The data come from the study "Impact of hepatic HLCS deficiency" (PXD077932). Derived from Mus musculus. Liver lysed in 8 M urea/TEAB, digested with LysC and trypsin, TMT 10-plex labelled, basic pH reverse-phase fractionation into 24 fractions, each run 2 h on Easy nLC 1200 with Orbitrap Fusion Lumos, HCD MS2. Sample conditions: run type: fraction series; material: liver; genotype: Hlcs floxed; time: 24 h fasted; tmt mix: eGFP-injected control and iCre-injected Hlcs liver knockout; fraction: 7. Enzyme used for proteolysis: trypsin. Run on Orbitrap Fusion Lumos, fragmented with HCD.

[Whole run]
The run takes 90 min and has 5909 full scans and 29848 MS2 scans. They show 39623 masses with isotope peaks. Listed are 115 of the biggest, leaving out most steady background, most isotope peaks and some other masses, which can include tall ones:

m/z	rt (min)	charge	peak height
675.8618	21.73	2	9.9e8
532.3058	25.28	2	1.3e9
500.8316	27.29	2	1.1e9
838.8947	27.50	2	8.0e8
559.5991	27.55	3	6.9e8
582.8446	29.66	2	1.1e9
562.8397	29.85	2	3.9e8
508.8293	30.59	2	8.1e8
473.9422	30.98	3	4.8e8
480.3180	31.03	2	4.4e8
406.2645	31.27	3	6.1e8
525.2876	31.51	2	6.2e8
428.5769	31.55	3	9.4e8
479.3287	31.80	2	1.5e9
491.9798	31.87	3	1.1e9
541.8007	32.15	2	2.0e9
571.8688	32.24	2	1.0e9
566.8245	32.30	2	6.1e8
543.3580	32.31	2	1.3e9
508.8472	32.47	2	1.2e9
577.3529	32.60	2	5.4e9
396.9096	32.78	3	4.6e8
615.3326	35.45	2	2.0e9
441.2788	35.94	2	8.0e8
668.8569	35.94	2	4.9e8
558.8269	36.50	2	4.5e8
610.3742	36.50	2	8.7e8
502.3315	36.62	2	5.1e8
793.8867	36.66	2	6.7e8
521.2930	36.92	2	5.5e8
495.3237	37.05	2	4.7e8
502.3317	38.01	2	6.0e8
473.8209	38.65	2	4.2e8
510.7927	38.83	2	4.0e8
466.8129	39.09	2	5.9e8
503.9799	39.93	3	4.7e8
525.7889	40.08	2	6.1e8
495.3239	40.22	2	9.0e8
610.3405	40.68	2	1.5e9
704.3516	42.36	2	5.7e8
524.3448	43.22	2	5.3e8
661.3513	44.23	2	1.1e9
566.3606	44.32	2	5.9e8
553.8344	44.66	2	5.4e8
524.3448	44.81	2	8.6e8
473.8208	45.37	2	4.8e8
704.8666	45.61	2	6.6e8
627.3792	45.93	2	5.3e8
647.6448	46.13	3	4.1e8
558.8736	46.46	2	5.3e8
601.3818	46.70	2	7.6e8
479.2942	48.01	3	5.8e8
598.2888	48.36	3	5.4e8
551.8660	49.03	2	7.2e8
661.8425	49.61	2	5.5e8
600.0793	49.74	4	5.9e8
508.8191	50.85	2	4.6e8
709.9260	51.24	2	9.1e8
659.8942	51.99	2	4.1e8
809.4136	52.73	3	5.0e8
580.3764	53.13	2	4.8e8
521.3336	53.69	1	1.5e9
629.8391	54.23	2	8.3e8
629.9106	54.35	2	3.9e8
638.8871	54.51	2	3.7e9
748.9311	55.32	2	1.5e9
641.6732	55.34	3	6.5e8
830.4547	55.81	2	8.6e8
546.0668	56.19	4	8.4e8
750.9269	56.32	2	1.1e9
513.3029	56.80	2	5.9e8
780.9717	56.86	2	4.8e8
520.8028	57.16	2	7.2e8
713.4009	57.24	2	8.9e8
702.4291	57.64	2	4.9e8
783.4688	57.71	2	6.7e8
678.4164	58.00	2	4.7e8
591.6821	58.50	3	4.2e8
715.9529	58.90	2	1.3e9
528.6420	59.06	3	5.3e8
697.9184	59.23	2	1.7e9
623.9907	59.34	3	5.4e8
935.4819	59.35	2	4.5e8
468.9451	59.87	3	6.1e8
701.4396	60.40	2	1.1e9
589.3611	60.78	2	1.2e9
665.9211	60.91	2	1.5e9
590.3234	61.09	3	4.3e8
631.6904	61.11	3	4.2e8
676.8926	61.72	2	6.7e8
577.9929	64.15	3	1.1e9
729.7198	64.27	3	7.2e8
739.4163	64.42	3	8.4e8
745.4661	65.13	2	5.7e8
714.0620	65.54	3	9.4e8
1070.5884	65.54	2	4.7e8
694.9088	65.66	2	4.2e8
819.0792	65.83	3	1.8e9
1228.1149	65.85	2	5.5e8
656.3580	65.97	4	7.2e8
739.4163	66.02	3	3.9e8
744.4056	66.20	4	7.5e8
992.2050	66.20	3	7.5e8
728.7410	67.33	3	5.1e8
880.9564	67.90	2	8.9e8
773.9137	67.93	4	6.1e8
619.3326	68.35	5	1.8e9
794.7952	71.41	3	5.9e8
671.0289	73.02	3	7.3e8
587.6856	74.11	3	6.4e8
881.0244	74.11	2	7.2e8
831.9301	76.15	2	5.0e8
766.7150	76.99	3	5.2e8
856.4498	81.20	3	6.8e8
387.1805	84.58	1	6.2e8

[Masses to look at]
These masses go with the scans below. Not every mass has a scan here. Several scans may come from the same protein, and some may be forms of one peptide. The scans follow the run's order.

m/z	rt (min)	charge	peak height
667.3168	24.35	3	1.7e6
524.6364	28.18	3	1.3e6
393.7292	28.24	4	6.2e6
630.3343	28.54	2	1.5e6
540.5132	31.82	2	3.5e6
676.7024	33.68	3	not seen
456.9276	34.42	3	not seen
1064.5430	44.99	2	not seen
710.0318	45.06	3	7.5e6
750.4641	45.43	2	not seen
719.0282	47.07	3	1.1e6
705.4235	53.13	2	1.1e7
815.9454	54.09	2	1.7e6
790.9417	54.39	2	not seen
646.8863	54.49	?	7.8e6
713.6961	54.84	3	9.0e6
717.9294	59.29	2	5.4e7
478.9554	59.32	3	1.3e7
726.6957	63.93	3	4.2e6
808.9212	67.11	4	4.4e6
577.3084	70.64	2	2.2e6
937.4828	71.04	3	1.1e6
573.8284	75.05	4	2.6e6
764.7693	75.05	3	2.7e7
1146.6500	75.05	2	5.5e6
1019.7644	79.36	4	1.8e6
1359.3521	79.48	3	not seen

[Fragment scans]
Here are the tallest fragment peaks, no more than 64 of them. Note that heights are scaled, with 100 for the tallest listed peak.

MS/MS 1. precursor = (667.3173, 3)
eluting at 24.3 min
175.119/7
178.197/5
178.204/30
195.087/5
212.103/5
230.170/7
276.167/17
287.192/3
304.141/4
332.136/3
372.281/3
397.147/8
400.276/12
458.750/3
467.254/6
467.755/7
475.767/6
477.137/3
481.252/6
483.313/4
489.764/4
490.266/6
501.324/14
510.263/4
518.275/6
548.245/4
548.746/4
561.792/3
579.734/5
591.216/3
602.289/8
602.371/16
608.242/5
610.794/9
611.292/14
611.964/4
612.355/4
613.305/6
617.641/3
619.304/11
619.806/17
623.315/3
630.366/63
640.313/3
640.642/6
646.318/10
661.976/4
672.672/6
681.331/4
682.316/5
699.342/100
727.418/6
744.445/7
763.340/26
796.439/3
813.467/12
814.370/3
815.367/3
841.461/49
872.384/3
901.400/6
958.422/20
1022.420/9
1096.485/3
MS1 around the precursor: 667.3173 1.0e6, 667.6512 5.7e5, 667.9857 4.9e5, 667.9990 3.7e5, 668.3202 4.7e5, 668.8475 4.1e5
Candidates:
1) (+229.16)-GLTEPNHGSDPGGM(+15.99)ETR - 70%
2) (+229.16)-GLTEPNHGSDP(+15.99)GGMETR - 25%
Too few site-determining ions to place the modification firmly.
From: Glutaryl-CoA dehydrogenase, mitochondrial (Gcdh, Q60759)
What each peak is for the first candidate:
mz,ion
175.119,y1
276.167,y2
763.340,y7
1022.420,y10
287.192,b1
400.276,b2
501.324,b3
630.366,b4
727.418,b5
841.461,b6
489.764,b7²⁺
518.275,b8²⁺
561.792,b9²⁺
619.304,b10²⁺
602.289,y6-CH4SO
699.342,y7-CH4SO
814.370,y8-CH4SO
901.400,y9-CH4SO
958.422,y10-CH4SO
483.313,b3-H2O
612.355,b4-H2O
481.252,b7-NH3²⁺
610.794,b10-NH3²⁺
372.281,a2
602.371,a4
813.467,a6
212.103,internal PGG
397.147,internal HGSD
608.242,internal PNHGSD
230.170,intact tag
611.292,b10-NH3²⁺ 13C

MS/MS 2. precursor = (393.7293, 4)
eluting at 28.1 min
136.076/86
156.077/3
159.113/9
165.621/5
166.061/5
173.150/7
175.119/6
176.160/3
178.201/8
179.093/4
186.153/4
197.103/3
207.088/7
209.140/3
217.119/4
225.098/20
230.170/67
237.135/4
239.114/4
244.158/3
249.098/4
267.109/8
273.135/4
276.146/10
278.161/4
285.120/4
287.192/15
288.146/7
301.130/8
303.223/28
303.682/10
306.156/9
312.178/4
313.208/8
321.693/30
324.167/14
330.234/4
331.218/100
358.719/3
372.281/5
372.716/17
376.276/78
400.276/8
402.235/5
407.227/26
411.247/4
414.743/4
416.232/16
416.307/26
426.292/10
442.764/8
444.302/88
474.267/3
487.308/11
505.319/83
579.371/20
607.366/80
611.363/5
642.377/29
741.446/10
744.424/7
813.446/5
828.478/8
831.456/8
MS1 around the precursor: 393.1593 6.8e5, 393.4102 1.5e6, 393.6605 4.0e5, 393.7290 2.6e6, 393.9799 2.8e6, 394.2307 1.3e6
Candidates:
1) (+229.16)-TLYHSVHEK(+229.16) - 99%
From: Persulfide dioxygenase ETHE1, mitochondrial (Ethe1, Q9DCM0)
What each peak is:
mz,ion
376.276,y1
505.319,y2
642.377,y3
321.693,y3²⁺
741.446,y4
828.478,y5
414.743,y5²⁺
331.218,b1
444.302,b2
607.366,b3
744.424,b4
372.716,b4²⁺
831.456,b5
416.232,b5²⁺
487.308,y2-H2O
244.158,y2-H2O²⁺
474.267,y6-H2O²⁺
426.292,b2-H2O
813.446,b5-H2O
407.227,b5-H2O²⁺
303.223,a1
416.307,a2
579.371,a3
197.103,internal HS-CO
207.088,internal HS-H2O
209.140,internal VH-CO
225.098,internal HS
237.135,internal VH
239.114,internal HE-CO
249.098,internal HE-H2O
267.109,internal HE
273.135,internal YH-CO
301.130,internal YH
306.156,internal HSV-H2O
324.167,internal HSV
136.076,imm. Y
230.170,intact tag

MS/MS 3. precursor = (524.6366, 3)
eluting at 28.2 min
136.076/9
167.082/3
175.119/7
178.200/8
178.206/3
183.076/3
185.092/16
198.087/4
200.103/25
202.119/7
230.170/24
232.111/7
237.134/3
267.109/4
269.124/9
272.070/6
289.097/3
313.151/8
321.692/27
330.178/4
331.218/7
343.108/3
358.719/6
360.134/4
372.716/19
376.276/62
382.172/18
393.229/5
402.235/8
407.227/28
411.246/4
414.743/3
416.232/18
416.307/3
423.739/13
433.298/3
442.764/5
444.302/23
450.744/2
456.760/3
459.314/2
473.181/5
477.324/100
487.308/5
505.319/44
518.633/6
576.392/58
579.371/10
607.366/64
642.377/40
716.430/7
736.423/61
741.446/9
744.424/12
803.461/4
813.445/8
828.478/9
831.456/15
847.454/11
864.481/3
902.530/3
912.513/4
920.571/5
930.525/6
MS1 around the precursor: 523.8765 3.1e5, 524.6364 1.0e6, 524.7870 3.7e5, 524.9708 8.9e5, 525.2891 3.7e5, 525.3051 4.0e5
The same neutral mass as scan 2, in a different charge state and at about the same time. Recurring here: that scan's b5²⁺, y1, y2, y3, y3²⁺, y4, y5 and y5²⁺.
Candidates:
1) (+229.16)-TLYHSVHEK(+229.16) - 99%
From: Persulfide dioxygenase ETHE1, mitochondrial (Ethe1, Q9DCM0)
What each peak is:
mz,ion
376.276,y1
505.319,y2
642.377,y3
321.692,y3²⁺
741.446,y4
828.478,y5
414.743,y5²⁺
331.218,b1
444.302,b2
607.366,b3
744.424,b4
372.716,b4²⁺
831.456,b5
416.232,b5²⁺
930.525,b6
487.308,y2-H2O
813.445,b5-H2O
407.227,b5-H2O²⁺
912.513,b6-H2O
456.760,b6-H2O²⁺
416.307,a2
579.371,a3
716.430,a4
803.461,a5
902.530,a6
518.633,precursor-H2O³⁺
237.134,internal VH
267.109,internal HE
136.076,imm. Y
230.170,intact tag

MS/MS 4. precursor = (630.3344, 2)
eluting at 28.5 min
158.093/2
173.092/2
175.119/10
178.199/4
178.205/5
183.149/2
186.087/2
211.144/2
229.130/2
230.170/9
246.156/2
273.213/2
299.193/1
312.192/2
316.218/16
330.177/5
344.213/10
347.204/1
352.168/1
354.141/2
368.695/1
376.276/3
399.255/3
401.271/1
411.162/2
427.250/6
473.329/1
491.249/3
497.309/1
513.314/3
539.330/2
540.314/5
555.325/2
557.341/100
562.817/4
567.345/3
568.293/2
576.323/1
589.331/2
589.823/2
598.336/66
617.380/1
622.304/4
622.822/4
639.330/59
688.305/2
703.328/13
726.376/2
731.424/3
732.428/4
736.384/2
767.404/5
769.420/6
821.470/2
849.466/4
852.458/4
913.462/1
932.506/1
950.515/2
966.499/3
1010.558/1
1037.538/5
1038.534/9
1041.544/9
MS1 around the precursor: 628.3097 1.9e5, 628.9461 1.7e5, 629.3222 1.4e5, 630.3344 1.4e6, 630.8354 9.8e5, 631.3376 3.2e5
Candidates:
1) (+229.16)-NM(+15.99)PDPITAR - 99%
From: Serine hydrolase RBBP9 (Rbbp9, O88851)
What each peak is:
mz,ion
175.119,y1
246.156,y2
347.204,y3
557.341,y5
769.420,y7
344.213,b1
491.249,b2
703.328,b4
913.462,b6
158.093,y1-NH3
229.130,y2-NH3
330.177,y3-NH3
539.330,y5-H2O
540.314,y5-NH3
852.458,y8-CH4SO
427.250,b2-CH4SO
639.330,b4-CH4SO
736.384,b5-CH4SO
849.466,b6-CH4SO
950.515,b7-CH4SO
316.218,a1
598.336,precursor-CH4SO²⁺
312.192,internal PIT
230.170,intact tag

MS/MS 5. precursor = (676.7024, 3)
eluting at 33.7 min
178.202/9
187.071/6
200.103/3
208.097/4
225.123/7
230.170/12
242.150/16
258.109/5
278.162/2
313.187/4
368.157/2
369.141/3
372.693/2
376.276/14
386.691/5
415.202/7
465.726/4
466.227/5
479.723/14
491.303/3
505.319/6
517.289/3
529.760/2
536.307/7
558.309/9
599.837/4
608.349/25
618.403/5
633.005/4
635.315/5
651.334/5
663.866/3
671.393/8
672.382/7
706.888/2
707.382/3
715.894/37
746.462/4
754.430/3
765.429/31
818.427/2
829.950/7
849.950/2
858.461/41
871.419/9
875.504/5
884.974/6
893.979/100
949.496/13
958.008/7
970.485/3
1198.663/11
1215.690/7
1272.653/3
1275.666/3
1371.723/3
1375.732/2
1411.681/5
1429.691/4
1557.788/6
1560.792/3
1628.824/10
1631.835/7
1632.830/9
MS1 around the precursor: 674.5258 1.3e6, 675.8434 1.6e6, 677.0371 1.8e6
Candidates:
1) IQAGEVSQPSREQLEK(+229.16) - 99%
From: Partner of Y14 and mago (Pym1, Q8CHP5)
What each peak is:
mz,ion
376.276,y1
505.319,y2
618.403,y3
746.462,y4
875.504,y5
1215.690,y8
608.349,y8²⁺
672.382,y9²⁺
715.894,y10²⁺
765.429,y11²⁺
829.950,y12²⁺
858.461,y13²⁺
893.979,y14²⁺
958.008,y15²⁺
242.150,b2
313.187,b3
1198.663,y8-NH3
599.837,y8-NH3²⁺
663.866,y9-NH3²⁺
706.888,y10-H2O²⁺
707.382,y10-NH3²⁺
849.950,y13-NH3²⁺
884.974,y14-H2O²⁺
949.496,y15-NH3²⁺
225.123,b2-NH3
187.071,internal GE
200.103,internal QA
258.109,internal EQ
230.170,intact tag

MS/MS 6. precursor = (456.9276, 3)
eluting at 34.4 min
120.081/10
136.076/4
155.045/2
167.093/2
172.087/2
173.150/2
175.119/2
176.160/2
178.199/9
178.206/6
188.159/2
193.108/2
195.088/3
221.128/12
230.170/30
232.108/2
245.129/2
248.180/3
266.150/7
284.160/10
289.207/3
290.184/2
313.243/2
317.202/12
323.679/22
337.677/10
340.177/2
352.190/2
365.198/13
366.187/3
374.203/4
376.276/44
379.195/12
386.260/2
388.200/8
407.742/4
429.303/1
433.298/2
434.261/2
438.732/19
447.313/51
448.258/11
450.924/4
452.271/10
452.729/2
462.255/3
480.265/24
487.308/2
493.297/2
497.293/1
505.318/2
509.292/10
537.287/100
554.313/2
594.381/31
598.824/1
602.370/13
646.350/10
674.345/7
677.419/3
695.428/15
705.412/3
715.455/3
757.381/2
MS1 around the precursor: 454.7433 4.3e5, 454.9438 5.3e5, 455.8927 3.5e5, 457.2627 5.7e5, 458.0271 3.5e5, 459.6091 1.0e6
Candidates:
1) (+229.16)-SYGHTFAK(+229.16) - 99%
From: Brefeldin A-inhibited guanine nucleotide-exchange protein 2 (Arfgef2, A2A5R2)
What each peak is:
mz,ion
376.276,y1
447.313,y2
594.381,y3
695.428,y4
317.202,b1
480.265,b2
537.287,b3
674.345,b4
337.677,b4²⁺
388.200,b5²⁺
429.303,y2-H2O
677.419,y4-H2O
407.742,y5-H2O²⁺
462.255,b2-H2O
757.381,b5-H2O
379.195,b5-H2O²⁺
452.729,b6-H2O²⁺
289.207,a1
452.271,a2
509.292,a3
646.350,a4
450.924,precursor-H2O³⁺
167.093,internal GH-CO
195.088,internal GH
120.081,imm. F
136.076,imm. Y
230.170,intact tag

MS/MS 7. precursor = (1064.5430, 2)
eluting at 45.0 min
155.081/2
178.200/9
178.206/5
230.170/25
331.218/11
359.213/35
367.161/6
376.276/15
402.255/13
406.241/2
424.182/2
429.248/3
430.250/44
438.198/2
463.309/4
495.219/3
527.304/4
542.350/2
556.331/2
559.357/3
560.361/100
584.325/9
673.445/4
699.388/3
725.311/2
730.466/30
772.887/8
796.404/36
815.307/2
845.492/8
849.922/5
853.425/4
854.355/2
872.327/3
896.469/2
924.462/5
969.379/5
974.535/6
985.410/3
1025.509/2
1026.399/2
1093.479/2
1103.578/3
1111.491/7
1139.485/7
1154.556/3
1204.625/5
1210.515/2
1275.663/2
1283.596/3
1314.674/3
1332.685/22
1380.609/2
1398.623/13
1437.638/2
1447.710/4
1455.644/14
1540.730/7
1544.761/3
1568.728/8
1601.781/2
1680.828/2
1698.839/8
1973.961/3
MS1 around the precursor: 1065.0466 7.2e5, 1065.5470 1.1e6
Candidates:
1) (+229.16)-EAPGPN(+0.98)GATEEDGIPSK(+229.16) - 99%
From: Choline-phosphate cytidylyltransferase A (Pcyt1a, P49586)
What each peak is:
mz,ion
376.276,y1
463.309,y2
560.361,y3
673.445,y4
730.466,y5
845.492,y6
974.535,y7
1103.578,y8
1204.625,y9
1275.663,y10
1332.685,y11
1447.710,y12
1544.761,y13
772.887,y13²⁺
1601.781,y14
1698.839,y15
849.922,y15²⁺
359.213,b1
430.250,b2
527.304,b3
584.325,b4
796.404,b6
853.425,b7
924.462,b8
1025.509,b9
1154.556,b10
1283.596,b11
1398.623,b12
1455.644,b13
1568.728,b14
542.350,y3-H2O
1314.674,y11-H2O
1680.828,y15-H2O
1380.609,b12-H2O
1437.638,b13-H2O
331.218,a1
402.255,a2
556.331,a4
896.469,a8
1540.730,a14
155.081,internal PG
367.161,internal PGPN(+0.98)
424.182,internal PGPN(+0.98)G
495.219,internal PGPN(+0.98)GA
230.170,intact tag

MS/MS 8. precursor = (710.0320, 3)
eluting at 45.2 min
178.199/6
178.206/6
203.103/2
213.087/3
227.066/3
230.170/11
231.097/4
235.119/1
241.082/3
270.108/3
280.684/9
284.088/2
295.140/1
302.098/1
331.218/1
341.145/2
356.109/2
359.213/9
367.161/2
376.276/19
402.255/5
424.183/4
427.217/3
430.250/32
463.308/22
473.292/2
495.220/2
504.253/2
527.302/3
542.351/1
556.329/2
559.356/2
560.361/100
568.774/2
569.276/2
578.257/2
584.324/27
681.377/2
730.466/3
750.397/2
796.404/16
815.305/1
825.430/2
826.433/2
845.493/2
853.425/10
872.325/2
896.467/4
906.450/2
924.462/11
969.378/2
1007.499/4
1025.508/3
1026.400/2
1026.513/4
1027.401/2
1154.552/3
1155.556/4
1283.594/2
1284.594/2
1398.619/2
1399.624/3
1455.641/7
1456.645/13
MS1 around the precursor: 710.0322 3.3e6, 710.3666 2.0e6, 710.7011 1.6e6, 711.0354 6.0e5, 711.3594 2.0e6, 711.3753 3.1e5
The same neutral mass as scan 7, at another charge and at about the same time. The peaks in common include that scan's b11, b12, b13, y1, y2, y3, y5 and y6.
Candidates:
1) (+229.16)-EAPGPN(+0.98)GATEEDGIPSK(+229.16) - 99%
From: Choline-phosphate cytidylyltransferase A (Pcyt1a, P49586)
What each peak is:
mz,ion
376.276,y1
463.308,y2
560.361,y3
280.684,y3²⁺
730.466,y5
845.493,y6
359.213,b1
430.250,b2
527.302,b3
584.324,b4
681.377,b5
796.404,b6
853.425,b7
924.462,b8
1025.508,b9
1154.552,b10
1283.594,b11
1398.619,b12
1455.641,b13
542.351,y3-H2O
906.450,b8-H2O
1007.499,b9-H2O
331.218,a1
402.255,a2
556.329,a4
825.430,a7
896.467,a8
203.103,internal TE-CO
213.087,internal PN(+0.98)
231.097,internal TE
270.108,internal GPN(+0.98)
284.088,internal EDG-H2O
302.098,internal EDG
341.145,internal PN(+0.98)GA
367.161,internal PGPN(+0.98)
424.183,internal PGPN(+0.98)G
495.220,internal PGPN(+0.98)GA
230.170,intact tag
826.433,a7 13C
1026.513,b9 13C
1155.556,b10 13C
1284.594,b11 13C
1399.624,b12 13C

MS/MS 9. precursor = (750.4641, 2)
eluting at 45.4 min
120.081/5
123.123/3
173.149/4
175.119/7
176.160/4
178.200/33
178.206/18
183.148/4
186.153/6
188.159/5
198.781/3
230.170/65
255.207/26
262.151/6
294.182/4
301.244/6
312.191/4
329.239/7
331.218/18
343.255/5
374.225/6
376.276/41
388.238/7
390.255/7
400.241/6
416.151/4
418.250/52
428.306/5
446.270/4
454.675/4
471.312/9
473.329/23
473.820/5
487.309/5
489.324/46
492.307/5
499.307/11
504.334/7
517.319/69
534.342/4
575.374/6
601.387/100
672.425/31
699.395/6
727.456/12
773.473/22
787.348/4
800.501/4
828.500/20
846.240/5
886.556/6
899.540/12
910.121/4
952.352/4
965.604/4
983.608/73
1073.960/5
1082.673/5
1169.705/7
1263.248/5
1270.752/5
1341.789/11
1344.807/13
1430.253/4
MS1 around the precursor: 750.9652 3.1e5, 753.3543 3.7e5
Candidates:
1) (+229.16)-TSVPLTAPQK(+229.16) - 99%
From: Ganglioside GM2 activator (Gm2a, Q60648)
What each peak is:
mz,ion
376.276,y1
504.334,y2
601.387,y3
672.425,y4
773.473,y5
886.556,y6
983.608,y7
492.307,y7²⁺
1082.673,y8
1169.705,y9
331.218,b1
418.250,b2
517.319,b3
727.456,b5
828.500,b6
899.540,b7
487.309,y2-NH3
965.604,y7-H2O
400.241,b2-H2O
499.307,b3-H2O
390.255,a2
489.324,a3
294.182,internal PLT-H2O
312.191,internal PLT
230.170,intact tag

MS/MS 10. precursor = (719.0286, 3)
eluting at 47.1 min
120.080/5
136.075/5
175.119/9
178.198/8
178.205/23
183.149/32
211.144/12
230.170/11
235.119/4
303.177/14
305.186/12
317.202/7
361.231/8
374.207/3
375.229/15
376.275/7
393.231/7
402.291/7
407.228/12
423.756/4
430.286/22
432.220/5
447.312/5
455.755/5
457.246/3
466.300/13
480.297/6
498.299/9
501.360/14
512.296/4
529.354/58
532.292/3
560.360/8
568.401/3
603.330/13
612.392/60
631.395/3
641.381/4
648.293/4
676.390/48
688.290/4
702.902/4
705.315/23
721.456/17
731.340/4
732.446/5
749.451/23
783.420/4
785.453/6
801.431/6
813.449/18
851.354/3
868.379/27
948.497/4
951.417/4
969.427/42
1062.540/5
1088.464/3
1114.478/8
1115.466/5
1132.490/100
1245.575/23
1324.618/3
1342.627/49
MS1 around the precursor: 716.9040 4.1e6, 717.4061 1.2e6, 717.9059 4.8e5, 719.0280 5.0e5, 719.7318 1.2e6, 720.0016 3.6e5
Candidates:
1) (+229.16)-SLVM(+15.99)HPIYTYGSEEQR - 99%
From: Glutaryl-CoA dehydrogenase, mitochondrial (Gcdh, Q60759)
What each peak is:
mz,ion
175.119,y1
303.177,y2
432.220,y3
648.293,y5
705.315,y6
868.379,y7
969.427,y8
1132.490,y9
1245.575,y10
1342.627,y11
317.202,b1
430.286,b2
529.354,b3
676.390,b4
813.449,b5
407.228,b5²⁺
455.755,b6²⁺
512.296,b7²⁺
688.290,y6-NH3
851.354,y7-NH3
951.417,y8-H2O
1114.478,y9-H2O
1115.466,y9-NH3
1324.618,y11-H2O
731.340,y12-H2O²⁺
612.392,b4-CH4SO
749.451,b5-CH4SO
402.291,a2
501.360,a3
785.453,a5
183.149,internal PI-CO
211.144,internal PI
235.119,internal HP
374.207,internal PIY
136.075,imm. Y
230.170,intact tag

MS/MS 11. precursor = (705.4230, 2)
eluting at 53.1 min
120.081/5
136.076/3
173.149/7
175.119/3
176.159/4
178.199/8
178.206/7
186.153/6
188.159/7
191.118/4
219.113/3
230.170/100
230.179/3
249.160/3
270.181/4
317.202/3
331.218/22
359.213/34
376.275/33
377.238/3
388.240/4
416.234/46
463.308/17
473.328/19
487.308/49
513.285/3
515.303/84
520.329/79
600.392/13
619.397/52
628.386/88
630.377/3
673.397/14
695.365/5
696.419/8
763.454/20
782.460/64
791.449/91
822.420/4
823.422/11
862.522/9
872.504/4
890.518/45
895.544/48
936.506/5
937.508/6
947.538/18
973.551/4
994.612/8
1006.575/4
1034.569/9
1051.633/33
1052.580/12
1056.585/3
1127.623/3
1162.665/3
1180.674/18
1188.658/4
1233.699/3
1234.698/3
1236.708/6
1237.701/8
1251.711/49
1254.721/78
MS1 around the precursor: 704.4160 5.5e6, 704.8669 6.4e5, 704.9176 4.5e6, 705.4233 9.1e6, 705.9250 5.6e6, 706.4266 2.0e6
Candidates:
1) (+229.16)-EGVLYVGSK(+229.16) - 99%
From: Alpha-synuclein (Snca, O55042) (or a close relative)
What each peak is:
mz,ion
376.275,y1
463.308,y2
520.329,y3
619.397,y4
782.460,y5
895.544,y6
994.612,y7
1051.633,y8
359.213,b1
416.234,b2
515.303,b3
628.386,b4
791.449,b5
890.518,b6
947.538,b7
1034.569,b8
872.504,b6-H2O
331.218,a1
388.240,a2
487.308,a3
600.392,a4
763.454,a5
862.522,a6
1006.575,a8
696.419,precursor-H2O²⁺
270.181,internal GVL
136.076,imm. Y
230.170,intact tag

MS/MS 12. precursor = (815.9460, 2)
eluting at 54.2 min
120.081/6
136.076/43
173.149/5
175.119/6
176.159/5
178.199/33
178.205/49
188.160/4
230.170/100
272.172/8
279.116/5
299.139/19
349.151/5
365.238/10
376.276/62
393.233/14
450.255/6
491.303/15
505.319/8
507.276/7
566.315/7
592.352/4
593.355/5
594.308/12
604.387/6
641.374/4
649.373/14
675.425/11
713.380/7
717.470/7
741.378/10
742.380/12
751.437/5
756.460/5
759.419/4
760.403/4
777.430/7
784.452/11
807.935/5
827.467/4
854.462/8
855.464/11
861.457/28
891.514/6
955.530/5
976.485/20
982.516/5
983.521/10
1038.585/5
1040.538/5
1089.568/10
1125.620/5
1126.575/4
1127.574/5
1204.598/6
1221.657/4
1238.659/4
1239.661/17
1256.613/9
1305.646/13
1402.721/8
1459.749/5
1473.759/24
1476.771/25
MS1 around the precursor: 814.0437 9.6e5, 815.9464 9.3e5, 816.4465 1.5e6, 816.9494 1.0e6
Candidates:
1) (+229.16)-YGGSFLQGSEK(+229.16) - 99%
From: Complement component C6 (C6, E9Q6D8)
What each peak is:
mz,ion
376.276,y1
505.319,y2
592.352,y3
649.373,y4
777.430,y5
1238.659,y10
393.233,b1
450.255,b2
507.276,b3
594.308,b4
741.378,b5
854.462,b6
982.516,b7
1126.575,b9
759.419,y5-H2O
760.403,y5-NH3
365.238,a1
566.315,a4
713.380,a5
349.151,internal GGSF
120.081,imm. F
136.076,imm. Y
230.170,intact tag
1127.574,b9 13C

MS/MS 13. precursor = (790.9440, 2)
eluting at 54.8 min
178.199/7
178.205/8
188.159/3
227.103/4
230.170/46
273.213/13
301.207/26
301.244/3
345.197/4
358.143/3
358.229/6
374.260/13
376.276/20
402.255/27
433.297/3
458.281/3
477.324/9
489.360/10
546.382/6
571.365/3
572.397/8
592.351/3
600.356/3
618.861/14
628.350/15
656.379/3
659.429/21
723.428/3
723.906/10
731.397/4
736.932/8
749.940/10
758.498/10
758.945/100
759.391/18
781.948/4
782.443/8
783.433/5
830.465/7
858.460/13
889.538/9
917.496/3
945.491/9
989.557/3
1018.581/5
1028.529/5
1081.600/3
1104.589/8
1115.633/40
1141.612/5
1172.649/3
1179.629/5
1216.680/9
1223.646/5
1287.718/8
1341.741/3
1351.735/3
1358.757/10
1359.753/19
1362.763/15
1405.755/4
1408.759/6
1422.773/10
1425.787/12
Candidates:
1) (+229.16)-ATPEMVSM(+15.99)LK(+229.16) - 99%
From: Glutaryl-CoA dehydrogenase, mitochondrial (Gcdh, Q60759)
What each peak is:
mz,ion
376.276,y1
489.360,y2
723.428,y4
1179.629,y8
301.207,b1
402.255,b2
628.350,b4
759.391,b5
858.460,b6
945.491,b7
572.397,y3-CH4SO
659.429,y4-CH4SO
758.498,y5-CH4SO
889.538,y6-CH4SO
1018.581,y7-CH4SO
1115.633,y8-CH4SO
1216.680,y9-CH4SO
1028.529,b8-CH4SO
1141.612,b9-CH4SO
273.213,a1
374.260,a2
600.356,a4
731.397,a5
830.465,a6
917.496,a7
758.945,precursor-CH4SO²⁺
358.143,internal PEM
230.170,intact tag
Probably co-isolated: (+229.16)-DLLFRDDTK(+229.16)/2 at m/z 790.96, with b2 458.281, y2 477.324, b3 571.365, y3 592.351, b6 989.557, b7 1104.589

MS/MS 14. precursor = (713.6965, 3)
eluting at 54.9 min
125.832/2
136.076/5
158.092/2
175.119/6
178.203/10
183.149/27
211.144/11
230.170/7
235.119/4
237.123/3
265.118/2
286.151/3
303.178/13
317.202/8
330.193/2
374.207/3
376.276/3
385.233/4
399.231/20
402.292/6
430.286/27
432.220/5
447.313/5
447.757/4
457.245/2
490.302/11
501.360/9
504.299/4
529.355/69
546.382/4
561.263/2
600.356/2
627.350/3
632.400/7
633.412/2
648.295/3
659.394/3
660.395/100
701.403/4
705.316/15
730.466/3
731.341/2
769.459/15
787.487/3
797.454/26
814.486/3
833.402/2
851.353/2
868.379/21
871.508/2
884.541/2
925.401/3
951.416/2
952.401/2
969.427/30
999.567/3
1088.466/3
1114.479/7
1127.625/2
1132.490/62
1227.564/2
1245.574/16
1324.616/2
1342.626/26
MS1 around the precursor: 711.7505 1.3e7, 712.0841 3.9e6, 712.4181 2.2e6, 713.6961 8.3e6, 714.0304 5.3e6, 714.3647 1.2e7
Against scan 10, the neutral mass is about 16.00 Da lighter. Shared peaks include scan 10's y3, y5, y6, y7, y8, y9, y10 and y11. Shifted by that mass, divided by the ion's charge: scan 10's b4 to 660.395, b5 to 797.454, b5²⁺ to 399.231, b6²⁺ to 447.757, b7²⁺ to 504.299.
Candidates:
1) (+229.16)-SLVMHPIYTYGSEEQR - 99%
From: Glutaryl-CoA dehydrogenase, mitochondrial (Gcdh, Q60759)
What each peak is:
mz,ion
175.119,y1
303.178,y2
432.220,y3
561.263,y4
648.295,y5
705.316,y6
868.379,y7
969.427,y8
1132.490,y9
1245.574,y10
1342.626,y11
317.202,b1
430.286,b2
529.355,b3
660.395,b4
797.454,b5
399.231,b5²⁺
447.757,b6²⁺
504.299,b7²⁺
158.092,y1-NH3
286.151,y2-NH3
851.353,y7-NH3
951.416,y8-H2O
952.401,y8-NH3
1114.479,y9-H2O
1227.564,y10-H2O
1324.616,y11-H2O
731.341,y12-H2O²⁺
627.350,b9-H2O²⁺
402.292,a2
501.360,a3
632.400,a4
769.459,a5
183.149,internal PI-CO
211.144,internal PI
235.119,internal HP
237.123,internal YT-CO
265.118,internal YT
374.207,internal PIY
136.076,imm. Y
230.170,intact tag

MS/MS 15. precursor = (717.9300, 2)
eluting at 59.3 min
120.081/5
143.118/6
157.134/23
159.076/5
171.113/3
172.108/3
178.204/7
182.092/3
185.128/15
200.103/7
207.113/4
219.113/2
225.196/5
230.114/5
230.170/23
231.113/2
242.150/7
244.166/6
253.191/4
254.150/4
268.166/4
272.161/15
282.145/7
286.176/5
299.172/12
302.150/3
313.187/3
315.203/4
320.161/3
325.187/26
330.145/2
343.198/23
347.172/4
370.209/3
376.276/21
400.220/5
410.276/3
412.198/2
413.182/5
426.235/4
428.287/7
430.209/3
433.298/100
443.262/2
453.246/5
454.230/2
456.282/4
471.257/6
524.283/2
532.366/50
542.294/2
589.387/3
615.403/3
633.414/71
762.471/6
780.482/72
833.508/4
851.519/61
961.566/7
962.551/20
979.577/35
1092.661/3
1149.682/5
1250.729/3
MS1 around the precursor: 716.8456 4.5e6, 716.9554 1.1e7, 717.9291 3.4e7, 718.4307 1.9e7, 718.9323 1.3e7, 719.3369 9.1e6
Candidates:
1) AITGIQAFTVGK(+229.16) - 99%
From: Glutaryl-CoA dehydrogenase, mitochondrial (Gcdh, Q60759)
What each peak is:
mz,ion
376.276,y1
433.298,y2
532.366,y3
633.414,y4
780.482,y5
851.519,y6
979.577,y7
1092.661,y8
1149.682,y9
1250.729,y10
185.128,b2
286.176,b3
343.198,b4
456.282,b5
615.403,y4-H2O
762.471,y5-H2O
833.508,y6-H2O
961.566,y7-H2O
962.551,y7-NH3
268.166,b3-H2O
325.187,b4-H2O
157.134,a2
315.203,a4
428.287,a5
143.118,internal GI-CO
159.076,internal TG
171.113,internal GI
172.108,internal QA-CO
200.103,internal QA
219.113,internal AF
242.150,internal IQ
254.150,internal ITG-H2O
272.161,internal ITG
299.172,internal GIQ
302.150,internal AFT-H2O
313.187,internal IQA
320.161,internal AFT
347.172,internal QAF
370.209,internal GIQA
400.220,internal TGIQ
120.081,imm. F
230.170,intact tag

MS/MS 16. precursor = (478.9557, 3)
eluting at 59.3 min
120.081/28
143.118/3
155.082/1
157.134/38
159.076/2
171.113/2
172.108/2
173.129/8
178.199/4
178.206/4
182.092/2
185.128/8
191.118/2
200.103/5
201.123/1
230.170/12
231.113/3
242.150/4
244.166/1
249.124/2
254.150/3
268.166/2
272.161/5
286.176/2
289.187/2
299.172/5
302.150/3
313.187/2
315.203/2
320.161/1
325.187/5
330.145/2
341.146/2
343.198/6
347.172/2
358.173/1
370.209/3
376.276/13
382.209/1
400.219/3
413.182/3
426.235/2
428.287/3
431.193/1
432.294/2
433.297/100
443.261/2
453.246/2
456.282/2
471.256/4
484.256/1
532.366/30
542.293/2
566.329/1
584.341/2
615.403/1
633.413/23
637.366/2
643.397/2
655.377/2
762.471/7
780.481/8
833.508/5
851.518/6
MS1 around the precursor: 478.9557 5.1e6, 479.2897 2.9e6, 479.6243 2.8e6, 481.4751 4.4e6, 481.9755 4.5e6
The same neutral mass as scan 15, at another charge and at about the same time. Recurring here: that scan's b4, b5, y1, y2, y3, y4, y5 and y6.
Candidates:
1) AITGIQAFTVGK(+229.16) - 99%
From: Glutaryl-CoA dehydrogenase, mitochondrial (Gcdh, Q60759)
What each peak is:
mz,ion
376.276,y1
433.297,y2
532.366,y3
633.413,y4
780.481,y5
851.518,y6
185.128,b2
286.176,b3
343.198,b4
456.282,b5
584.341,b6
655.377,b7
615.403,y4-H2O
762.471,y5-H2O
833.508,y6-H2O
268.166,b3-H2O
325.187,b4-H2O
566.329,b6-H2O
637.366,b7-H2O
157.134,a2
315.203,a4
428.287,a5
143.118,internal GI-CO
159.076,internal TG
171.113,internal GI
172.108,internal QA-CO
173.129,internal TV-CO
200.103,internal QA
201.123,internal TV
231.113,internal FT-H2O
242.150,internal IQ
249.124,internal FT
254.150,internal ITG-H2O
272.161,internal ITG
299.172,internal GIQ
302.150,internal AFT-H2O
313.187,internal IQA
320.161,internal AFT
347.172,internal QAF
370.209,internal GIQA
400.219,internal TGIQ
120.081,imm. F
230.170,intact tag

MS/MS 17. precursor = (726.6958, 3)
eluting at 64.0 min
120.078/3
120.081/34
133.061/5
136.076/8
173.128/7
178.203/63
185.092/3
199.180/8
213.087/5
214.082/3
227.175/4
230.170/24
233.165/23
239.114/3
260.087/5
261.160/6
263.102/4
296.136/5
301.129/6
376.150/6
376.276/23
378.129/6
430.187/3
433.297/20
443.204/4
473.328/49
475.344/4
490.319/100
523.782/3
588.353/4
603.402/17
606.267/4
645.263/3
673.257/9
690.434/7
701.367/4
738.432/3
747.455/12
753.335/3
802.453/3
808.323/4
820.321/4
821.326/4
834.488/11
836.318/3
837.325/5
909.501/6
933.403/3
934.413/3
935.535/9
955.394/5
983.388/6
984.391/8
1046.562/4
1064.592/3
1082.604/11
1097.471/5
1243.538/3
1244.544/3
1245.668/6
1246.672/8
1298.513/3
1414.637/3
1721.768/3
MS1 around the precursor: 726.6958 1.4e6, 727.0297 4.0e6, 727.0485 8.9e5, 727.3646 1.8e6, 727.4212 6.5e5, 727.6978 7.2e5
Candidates:
1) IFDDFGTHYFTSGSLGGK(+229.16) - 99%
From: Complement component C6 (C6, E9Q6D8)
What each peak is:
mz,ion
376.276,y1
433.297,y2
490.319,y3
603.402,y4
690.434,y5
747.455,y6
834.488,y7
935.535,y8
1082.604,y9
1245.668,y10
261.160,b2
933.403,b8
1243.538,b10
1064.592,y9-H2O
233.165,a2
239.114,internal TH
263.102,internal FD
296.136,internal GTH
301.129,internal HY
378.129,internal FDD
443.204,internal FGTH
120.081,imm. F
136.076,imm. Y
230.170,intact tag
1244.544,b10 13C
1246.672,y10 13C

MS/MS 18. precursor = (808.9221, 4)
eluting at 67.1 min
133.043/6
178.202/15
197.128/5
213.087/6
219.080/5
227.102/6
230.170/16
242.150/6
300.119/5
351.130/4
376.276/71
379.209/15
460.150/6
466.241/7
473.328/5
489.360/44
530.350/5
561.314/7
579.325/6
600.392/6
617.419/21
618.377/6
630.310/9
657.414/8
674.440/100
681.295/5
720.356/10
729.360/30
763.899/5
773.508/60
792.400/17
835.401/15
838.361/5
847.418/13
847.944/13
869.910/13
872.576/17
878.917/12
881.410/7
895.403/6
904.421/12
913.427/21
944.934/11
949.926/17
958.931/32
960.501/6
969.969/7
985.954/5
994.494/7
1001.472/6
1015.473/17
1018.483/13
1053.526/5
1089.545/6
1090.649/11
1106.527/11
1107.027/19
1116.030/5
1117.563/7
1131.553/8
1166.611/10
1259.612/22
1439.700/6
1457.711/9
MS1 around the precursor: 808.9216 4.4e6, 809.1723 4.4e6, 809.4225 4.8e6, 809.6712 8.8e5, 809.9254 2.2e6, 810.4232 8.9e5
Candidates:
1) IQHSITAQDHQPTPDSC(+57.02)IISMVVGQLK(+229.16) - 99%
From: Nuclear transport factor 2 (Nutf2, P61971)
What each peak is:
mz,ion
376.276,y1
489.360,y2
617.419,y3
674.440,y4
773.508,y5
872.576,y6
1090.649,y8
242.150,b2
379.209,b3
466.241,b4
579.325,b5
994.494,b9
1131.553,b10
1259.612,b11
630.310,b11²⁺
1457.711,b13
729.360,b13²⁺
835.401,b15²⁺
878.917,b16²⁺
958.931,b17²⁺
1015.473,b18²⁺
600.392,y3-NH3
657.414,y4-NH3
561.314,b5-H2O
1439.700,b13-H2O
720.356,b13-H2O²⁺
869.910,b16-H2O²⁺
949.926,b17-H2O²⁺
1106.527,b20-H2O²⁺
1107.027,b20-NH3²⁺
213.087,internal PD
219.080,internal SM
300.119,internal PDS
460.150,internal PDSC(+57.02)
133.043,imm. C(cam)
230.170,intact tag

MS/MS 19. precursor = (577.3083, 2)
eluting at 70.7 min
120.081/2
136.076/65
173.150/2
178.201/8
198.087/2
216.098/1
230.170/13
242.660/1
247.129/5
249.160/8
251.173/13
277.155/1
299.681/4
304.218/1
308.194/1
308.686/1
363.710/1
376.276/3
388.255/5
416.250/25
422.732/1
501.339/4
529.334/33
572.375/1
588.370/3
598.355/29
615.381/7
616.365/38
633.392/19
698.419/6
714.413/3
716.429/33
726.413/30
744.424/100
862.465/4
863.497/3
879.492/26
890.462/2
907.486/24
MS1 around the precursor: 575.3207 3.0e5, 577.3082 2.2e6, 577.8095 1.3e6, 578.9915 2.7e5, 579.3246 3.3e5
Candidates:
1) (+229.16)-WLSQYID - 95%
From: Small COPII coat GTPase SAR1A (Sar1a, P36536)
What each peak is:
mz,ion
247.129,y2
416.250,b1
529.334,b2
616.365,b3
744.424,b4
907.486,b5
598.355,b3-H2O
726.413,b4-H2O
890.462,b5-NH3
388.255,a1
501.339,a2
588.370,a3
716.429,a4
879.492,a5
198.087,internal SQ-H2O
216.098,internal SQ
249.160,internal YI-CO
277.155,internal YI
136.076,imm. Y
230.170,intact tag

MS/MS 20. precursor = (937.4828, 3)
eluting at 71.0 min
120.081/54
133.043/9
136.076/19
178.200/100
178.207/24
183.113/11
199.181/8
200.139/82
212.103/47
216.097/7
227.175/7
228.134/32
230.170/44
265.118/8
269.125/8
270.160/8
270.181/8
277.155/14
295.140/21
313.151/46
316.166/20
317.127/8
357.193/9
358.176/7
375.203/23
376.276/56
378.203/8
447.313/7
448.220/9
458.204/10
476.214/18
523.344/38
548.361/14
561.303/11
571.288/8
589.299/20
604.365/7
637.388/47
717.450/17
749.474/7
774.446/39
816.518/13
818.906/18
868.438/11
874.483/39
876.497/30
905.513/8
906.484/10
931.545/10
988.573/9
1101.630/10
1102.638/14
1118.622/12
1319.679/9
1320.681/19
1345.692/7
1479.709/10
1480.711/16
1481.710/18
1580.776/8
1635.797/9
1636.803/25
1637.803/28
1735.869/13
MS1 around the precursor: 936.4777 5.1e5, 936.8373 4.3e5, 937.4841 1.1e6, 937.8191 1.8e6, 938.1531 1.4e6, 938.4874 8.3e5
Candidates:
1) NLFPNTYLIVGVC(+57.02)SDELTHNFK(+229.16) - 90%
From: Choline-phosphate cytidylyltransferase A (Pcyt1a, P49586)
What each peak is:
mz,ion
376.276,y1
523.344,y2
637.388,y3
774.446,y4
988.573,y6
1319.679,y9
1479.709,y10
1635.797,y12
228.134,b2
375.203,b3
357.193,b3-H2O
358.176,b3-NH3
200.139,a2
270.181,internal IVG
295.140,internal PNT-H2O
313.151,internal PNT
317.127,internal GVC(+57.02)
378.203,internal TYL
476.214,internal PNTY
589.299,internal PNTYL
120.081,imm. F
133.043,imm. C(cam)
136.076,imm. Y
230.170,intact tag
1480.711,y10 13C
1481.710,y10 13C2

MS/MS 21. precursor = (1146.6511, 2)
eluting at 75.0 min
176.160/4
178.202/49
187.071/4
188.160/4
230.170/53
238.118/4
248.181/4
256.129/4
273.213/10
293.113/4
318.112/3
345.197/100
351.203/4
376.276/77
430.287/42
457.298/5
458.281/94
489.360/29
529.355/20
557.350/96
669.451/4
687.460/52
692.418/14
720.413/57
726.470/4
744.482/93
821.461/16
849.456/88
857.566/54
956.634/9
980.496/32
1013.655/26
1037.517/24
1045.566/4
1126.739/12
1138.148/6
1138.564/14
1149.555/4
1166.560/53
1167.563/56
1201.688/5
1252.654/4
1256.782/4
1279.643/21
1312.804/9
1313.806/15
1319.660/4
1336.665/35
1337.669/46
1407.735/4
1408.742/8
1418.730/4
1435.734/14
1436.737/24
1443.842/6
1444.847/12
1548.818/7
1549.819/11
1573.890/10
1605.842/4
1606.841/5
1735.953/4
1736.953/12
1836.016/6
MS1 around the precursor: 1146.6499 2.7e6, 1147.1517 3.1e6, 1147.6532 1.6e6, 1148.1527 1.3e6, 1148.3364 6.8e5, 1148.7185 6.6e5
Candidates:
1) (+229.16)-DIVYEMGELGVLGPTIK(+229.16) - 99%
From: Glutaryl-CoA dehydrogenase, mitochondrial (Gcdh, Q60759)
What each peak is:
mz,ion
376.276,y1
489.360,y2
687.460,y4
744.482,y5
857.566,y6
956.634,y7
1013.655,y8
1126.739,y9
1312.804,y11
1443.842,y12
1735.953,y14
345.197,b1
458.281,b2
557.350,b3
720.413,b4
849.456,b5
980.496,b6
1037.517,b7
1166.560,b8
1279.643,b9
1336.665,b10
1435.734,b11
1548.818,b12
1605.842,b13
669.451,y4-H2O
726.470,y5-H2O
430.287,a2
529.355,a3
692.418,a4
821.461,a5
1138.564,a8
1407.735,a11
187.071,internal GE
238.118,internal GPT-H2O
256.129,internal GPT
293.113,internal YE
318.112,internal EMG
230.170,intact tag
1167.563,b8 13C
1337.669,b10 13C
1436.737,b11 13C
1549.819,b12 13C
1606.841,b13 13C

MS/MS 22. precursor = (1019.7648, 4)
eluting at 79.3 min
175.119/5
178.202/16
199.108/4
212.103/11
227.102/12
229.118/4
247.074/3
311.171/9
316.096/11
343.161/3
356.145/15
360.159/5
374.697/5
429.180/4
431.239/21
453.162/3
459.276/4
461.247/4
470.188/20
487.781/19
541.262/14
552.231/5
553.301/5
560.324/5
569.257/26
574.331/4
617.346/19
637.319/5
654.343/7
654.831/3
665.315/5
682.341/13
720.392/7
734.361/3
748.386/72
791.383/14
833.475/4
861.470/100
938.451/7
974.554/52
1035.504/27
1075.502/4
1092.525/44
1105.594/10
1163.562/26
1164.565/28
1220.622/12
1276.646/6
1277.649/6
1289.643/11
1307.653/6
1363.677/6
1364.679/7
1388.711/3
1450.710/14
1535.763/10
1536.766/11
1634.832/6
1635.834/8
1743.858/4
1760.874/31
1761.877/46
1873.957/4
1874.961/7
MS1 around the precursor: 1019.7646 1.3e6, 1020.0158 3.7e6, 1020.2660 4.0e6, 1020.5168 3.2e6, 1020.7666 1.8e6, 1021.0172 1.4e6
Candidates:
1) (+229.16)-ASATGMIIMDSVEVPEENVLPNVSSLAGPFGC(+57.02)LNTAR - 99%
From: Glutaryl-CoA dehydrogenase, mitochondrial (Gcdh, Q60759)
What each peak is:
mz,ion
175.119,y1
461.247,y4
574.331,y5
734.361,y6
791.383,y7
938.451,y8
1035.504,y9
1092.525,y10
1163.562,y11
1276.646,y12
1363.677,y13
682.341,y13²⁺
1450.710,y14
1760.874,y17
1873.957,y18
459.276,b3
560.324,b4
617.346,b5
748.386,b6
861.470,b7
974.554,b8
1105.594,b9
1220.622,b10
1307.653,b11
1535.763,b13
1634.832,b14
1075.502,y10-NH3
1743.858,y17-NH3
1164.565,y22-NH3²⁺
1289.643,b11-H2O
1388.711,b12-H2O
720.392,a6
833.475,a7
199.108,internal PE-CO
212.103,internal PN
227.102,internal PE
229.118,internal VE
247.074,internal MD
311.171,internal PNV
343.161,internal ENV
356.145,internal PEE
360.159,internal IMD
470.188,internal PEEN
569.257,internal PEENV
1277.649,y12 13C
1364.679,y13 13C
1536.766,b13 13C
1635.834,b14 13C
1761.877,y17 13C
1874.961,y18 13C

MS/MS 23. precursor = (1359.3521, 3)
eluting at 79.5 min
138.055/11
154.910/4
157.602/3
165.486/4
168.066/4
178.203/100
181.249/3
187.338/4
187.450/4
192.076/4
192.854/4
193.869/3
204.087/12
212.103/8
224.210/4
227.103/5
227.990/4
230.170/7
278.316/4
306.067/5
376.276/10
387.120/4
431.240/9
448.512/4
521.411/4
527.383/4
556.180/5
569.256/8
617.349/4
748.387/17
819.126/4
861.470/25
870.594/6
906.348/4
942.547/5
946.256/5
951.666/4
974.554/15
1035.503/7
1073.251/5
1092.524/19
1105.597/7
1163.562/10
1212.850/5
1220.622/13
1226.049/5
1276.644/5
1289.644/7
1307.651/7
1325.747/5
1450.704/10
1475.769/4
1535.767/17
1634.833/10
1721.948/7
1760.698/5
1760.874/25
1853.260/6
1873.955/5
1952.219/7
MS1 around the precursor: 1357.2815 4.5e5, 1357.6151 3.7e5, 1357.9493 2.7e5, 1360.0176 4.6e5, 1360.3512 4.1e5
The same neutral mass as scan 22, at another charge and at about the same time. The peaks in common include scan 22's b14, y9, y10, y11, y12, y14, y17 and y18.
Candidates:
1) (+229.16)-ASATGMIIMDSVEVPEENVLPNVSSLAGPFGC(+57.02)LNTAR - 90%
From: Glutaryl-CoA dehydrogenase, mitochondrial (Gcdh, Q60759)
What each peak is:
mz,ion
1035.503,y9
1092.524,y10
1163.562,y11
1276.644,y12
1450.704,y14
1760.874,y17
1873.955,y18
617.349,b5
748.387,b6
861.470,b7
974.554,b8
1105.597,b9
1220.622,b10
1307.651,b11
1535.767,b13
1634.833,b14
1289.644,b11-H2O
569.256,internal PEENV
230.170,intact tag

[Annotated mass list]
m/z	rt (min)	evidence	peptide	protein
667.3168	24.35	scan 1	(+229.16)-GLTEPNHGSDPGGM(+15.99)ETR (site uncertain)	Gcdh
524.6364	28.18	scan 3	(+229.16)-TLYHSVHEK(+229.16)	Ethe1
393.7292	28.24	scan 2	(+229.16)-TLYHSVHEK(+229.16)	Ethe1
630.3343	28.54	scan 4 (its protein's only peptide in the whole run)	(+229.16)-NM(+15.99)PDPITAR	Rbbp9 (rests on one peptide)
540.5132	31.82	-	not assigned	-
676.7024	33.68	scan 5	IQAGEVSQPSREQLEK(+229.16)	Pym1
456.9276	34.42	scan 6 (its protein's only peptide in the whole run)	(+229.16)-SYGHTFAK(+229.16)	Arfgef2 (rests on one peptide)
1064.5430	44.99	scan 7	(+229.16)-EAPGPN(+0.98)GATEEDGIPSK(+229.16)	Pcyt1a
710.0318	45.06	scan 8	(+229.16)-EAPGPN(+0.98)GATEEDGIPSK(+229.16)	Pcyt1a
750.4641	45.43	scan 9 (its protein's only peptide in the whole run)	(+229.16)-TSVPLTAPQK(+229.16)	Gm2a (rests on one peptide)
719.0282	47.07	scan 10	(+229.16)-SLVM(+15.99)HPIYTYGSEEQR	Gcdh
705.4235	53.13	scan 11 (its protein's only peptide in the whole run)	(+229.16)-EGVLYVGSK(+229.16)	Snca (or a close relative) (rests on one peptide)
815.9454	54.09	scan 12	(+229.16)-YGGSFLQGSEK(+229.16)	C6
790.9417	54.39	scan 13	(+229.16)-ATPEMVSM(+15.99)LK(+229.16)	Gcdh
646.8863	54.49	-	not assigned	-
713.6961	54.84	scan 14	(+229.16)-SLVMHPIYTYGSEEQR	Gcdh
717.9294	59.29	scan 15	AITGIQAFTVGK(+229.16)	Gcdh
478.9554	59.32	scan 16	AITGIQAFTVGK(+229.16)	Gcdh
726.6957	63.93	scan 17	IFDDFGTHYFTSGSLGGK(+229.16)	C6
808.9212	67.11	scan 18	IQHSITAQDHQPTPDSC(+57.02)IISMVVGQLK(+229.16)	Nutf2
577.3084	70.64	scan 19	(+229.16)-WLSQYID	Sar1a
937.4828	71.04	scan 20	NLFPNTYLIVGVC(+57.02)SDELTHNFK(+229.16)	Pcyt1a
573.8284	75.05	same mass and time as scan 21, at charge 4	(+229.16)-DIVYEMGELGVLGPTIK(+229.16)	Gcdh
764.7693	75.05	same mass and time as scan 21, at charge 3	(+229.16)-DIVYEMGELGVLGPTIK(+229.16)	Gcdh
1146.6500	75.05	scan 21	(+229.16)-DIVYEMGELGVLGPTIK(+229.16)	Gcdh
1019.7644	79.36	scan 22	(+229.16)-ASATGMIIMDSVEVPEENVLPNVSSLAGPFGC(+57.02)LNTAR	Gcdh
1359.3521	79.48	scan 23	(+229.16)-ASATGMIIMDSVEVPEENVLPNVSSLAGPFGC(+57.02)LNTAR	Gcdh

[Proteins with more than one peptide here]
- Scans 1, 10, 13, 14, 15, 16, 21, 22 and 23: 6 peptides of Glutaryl-CoA dehydrogenase, mitochondrial (Gcdh, Q60759). These scans cover residues 95-111, 146-161, 178-194, 258-294, 362-371 and 427-438 of its 438 residues.
- Scans 7, 8 and 20: 2 peptides of Choline-phosphate cytidylyltransferase A (Pcyt1a, P49586). These scans cover residues 17-33 and 101-122 of its 367 residues.
- Scans 12 and 17: 2 peptides of Complement component C6 (C6, E9Q6D8). These scans cover residues 357-374 and 429-439 of its 934 residues.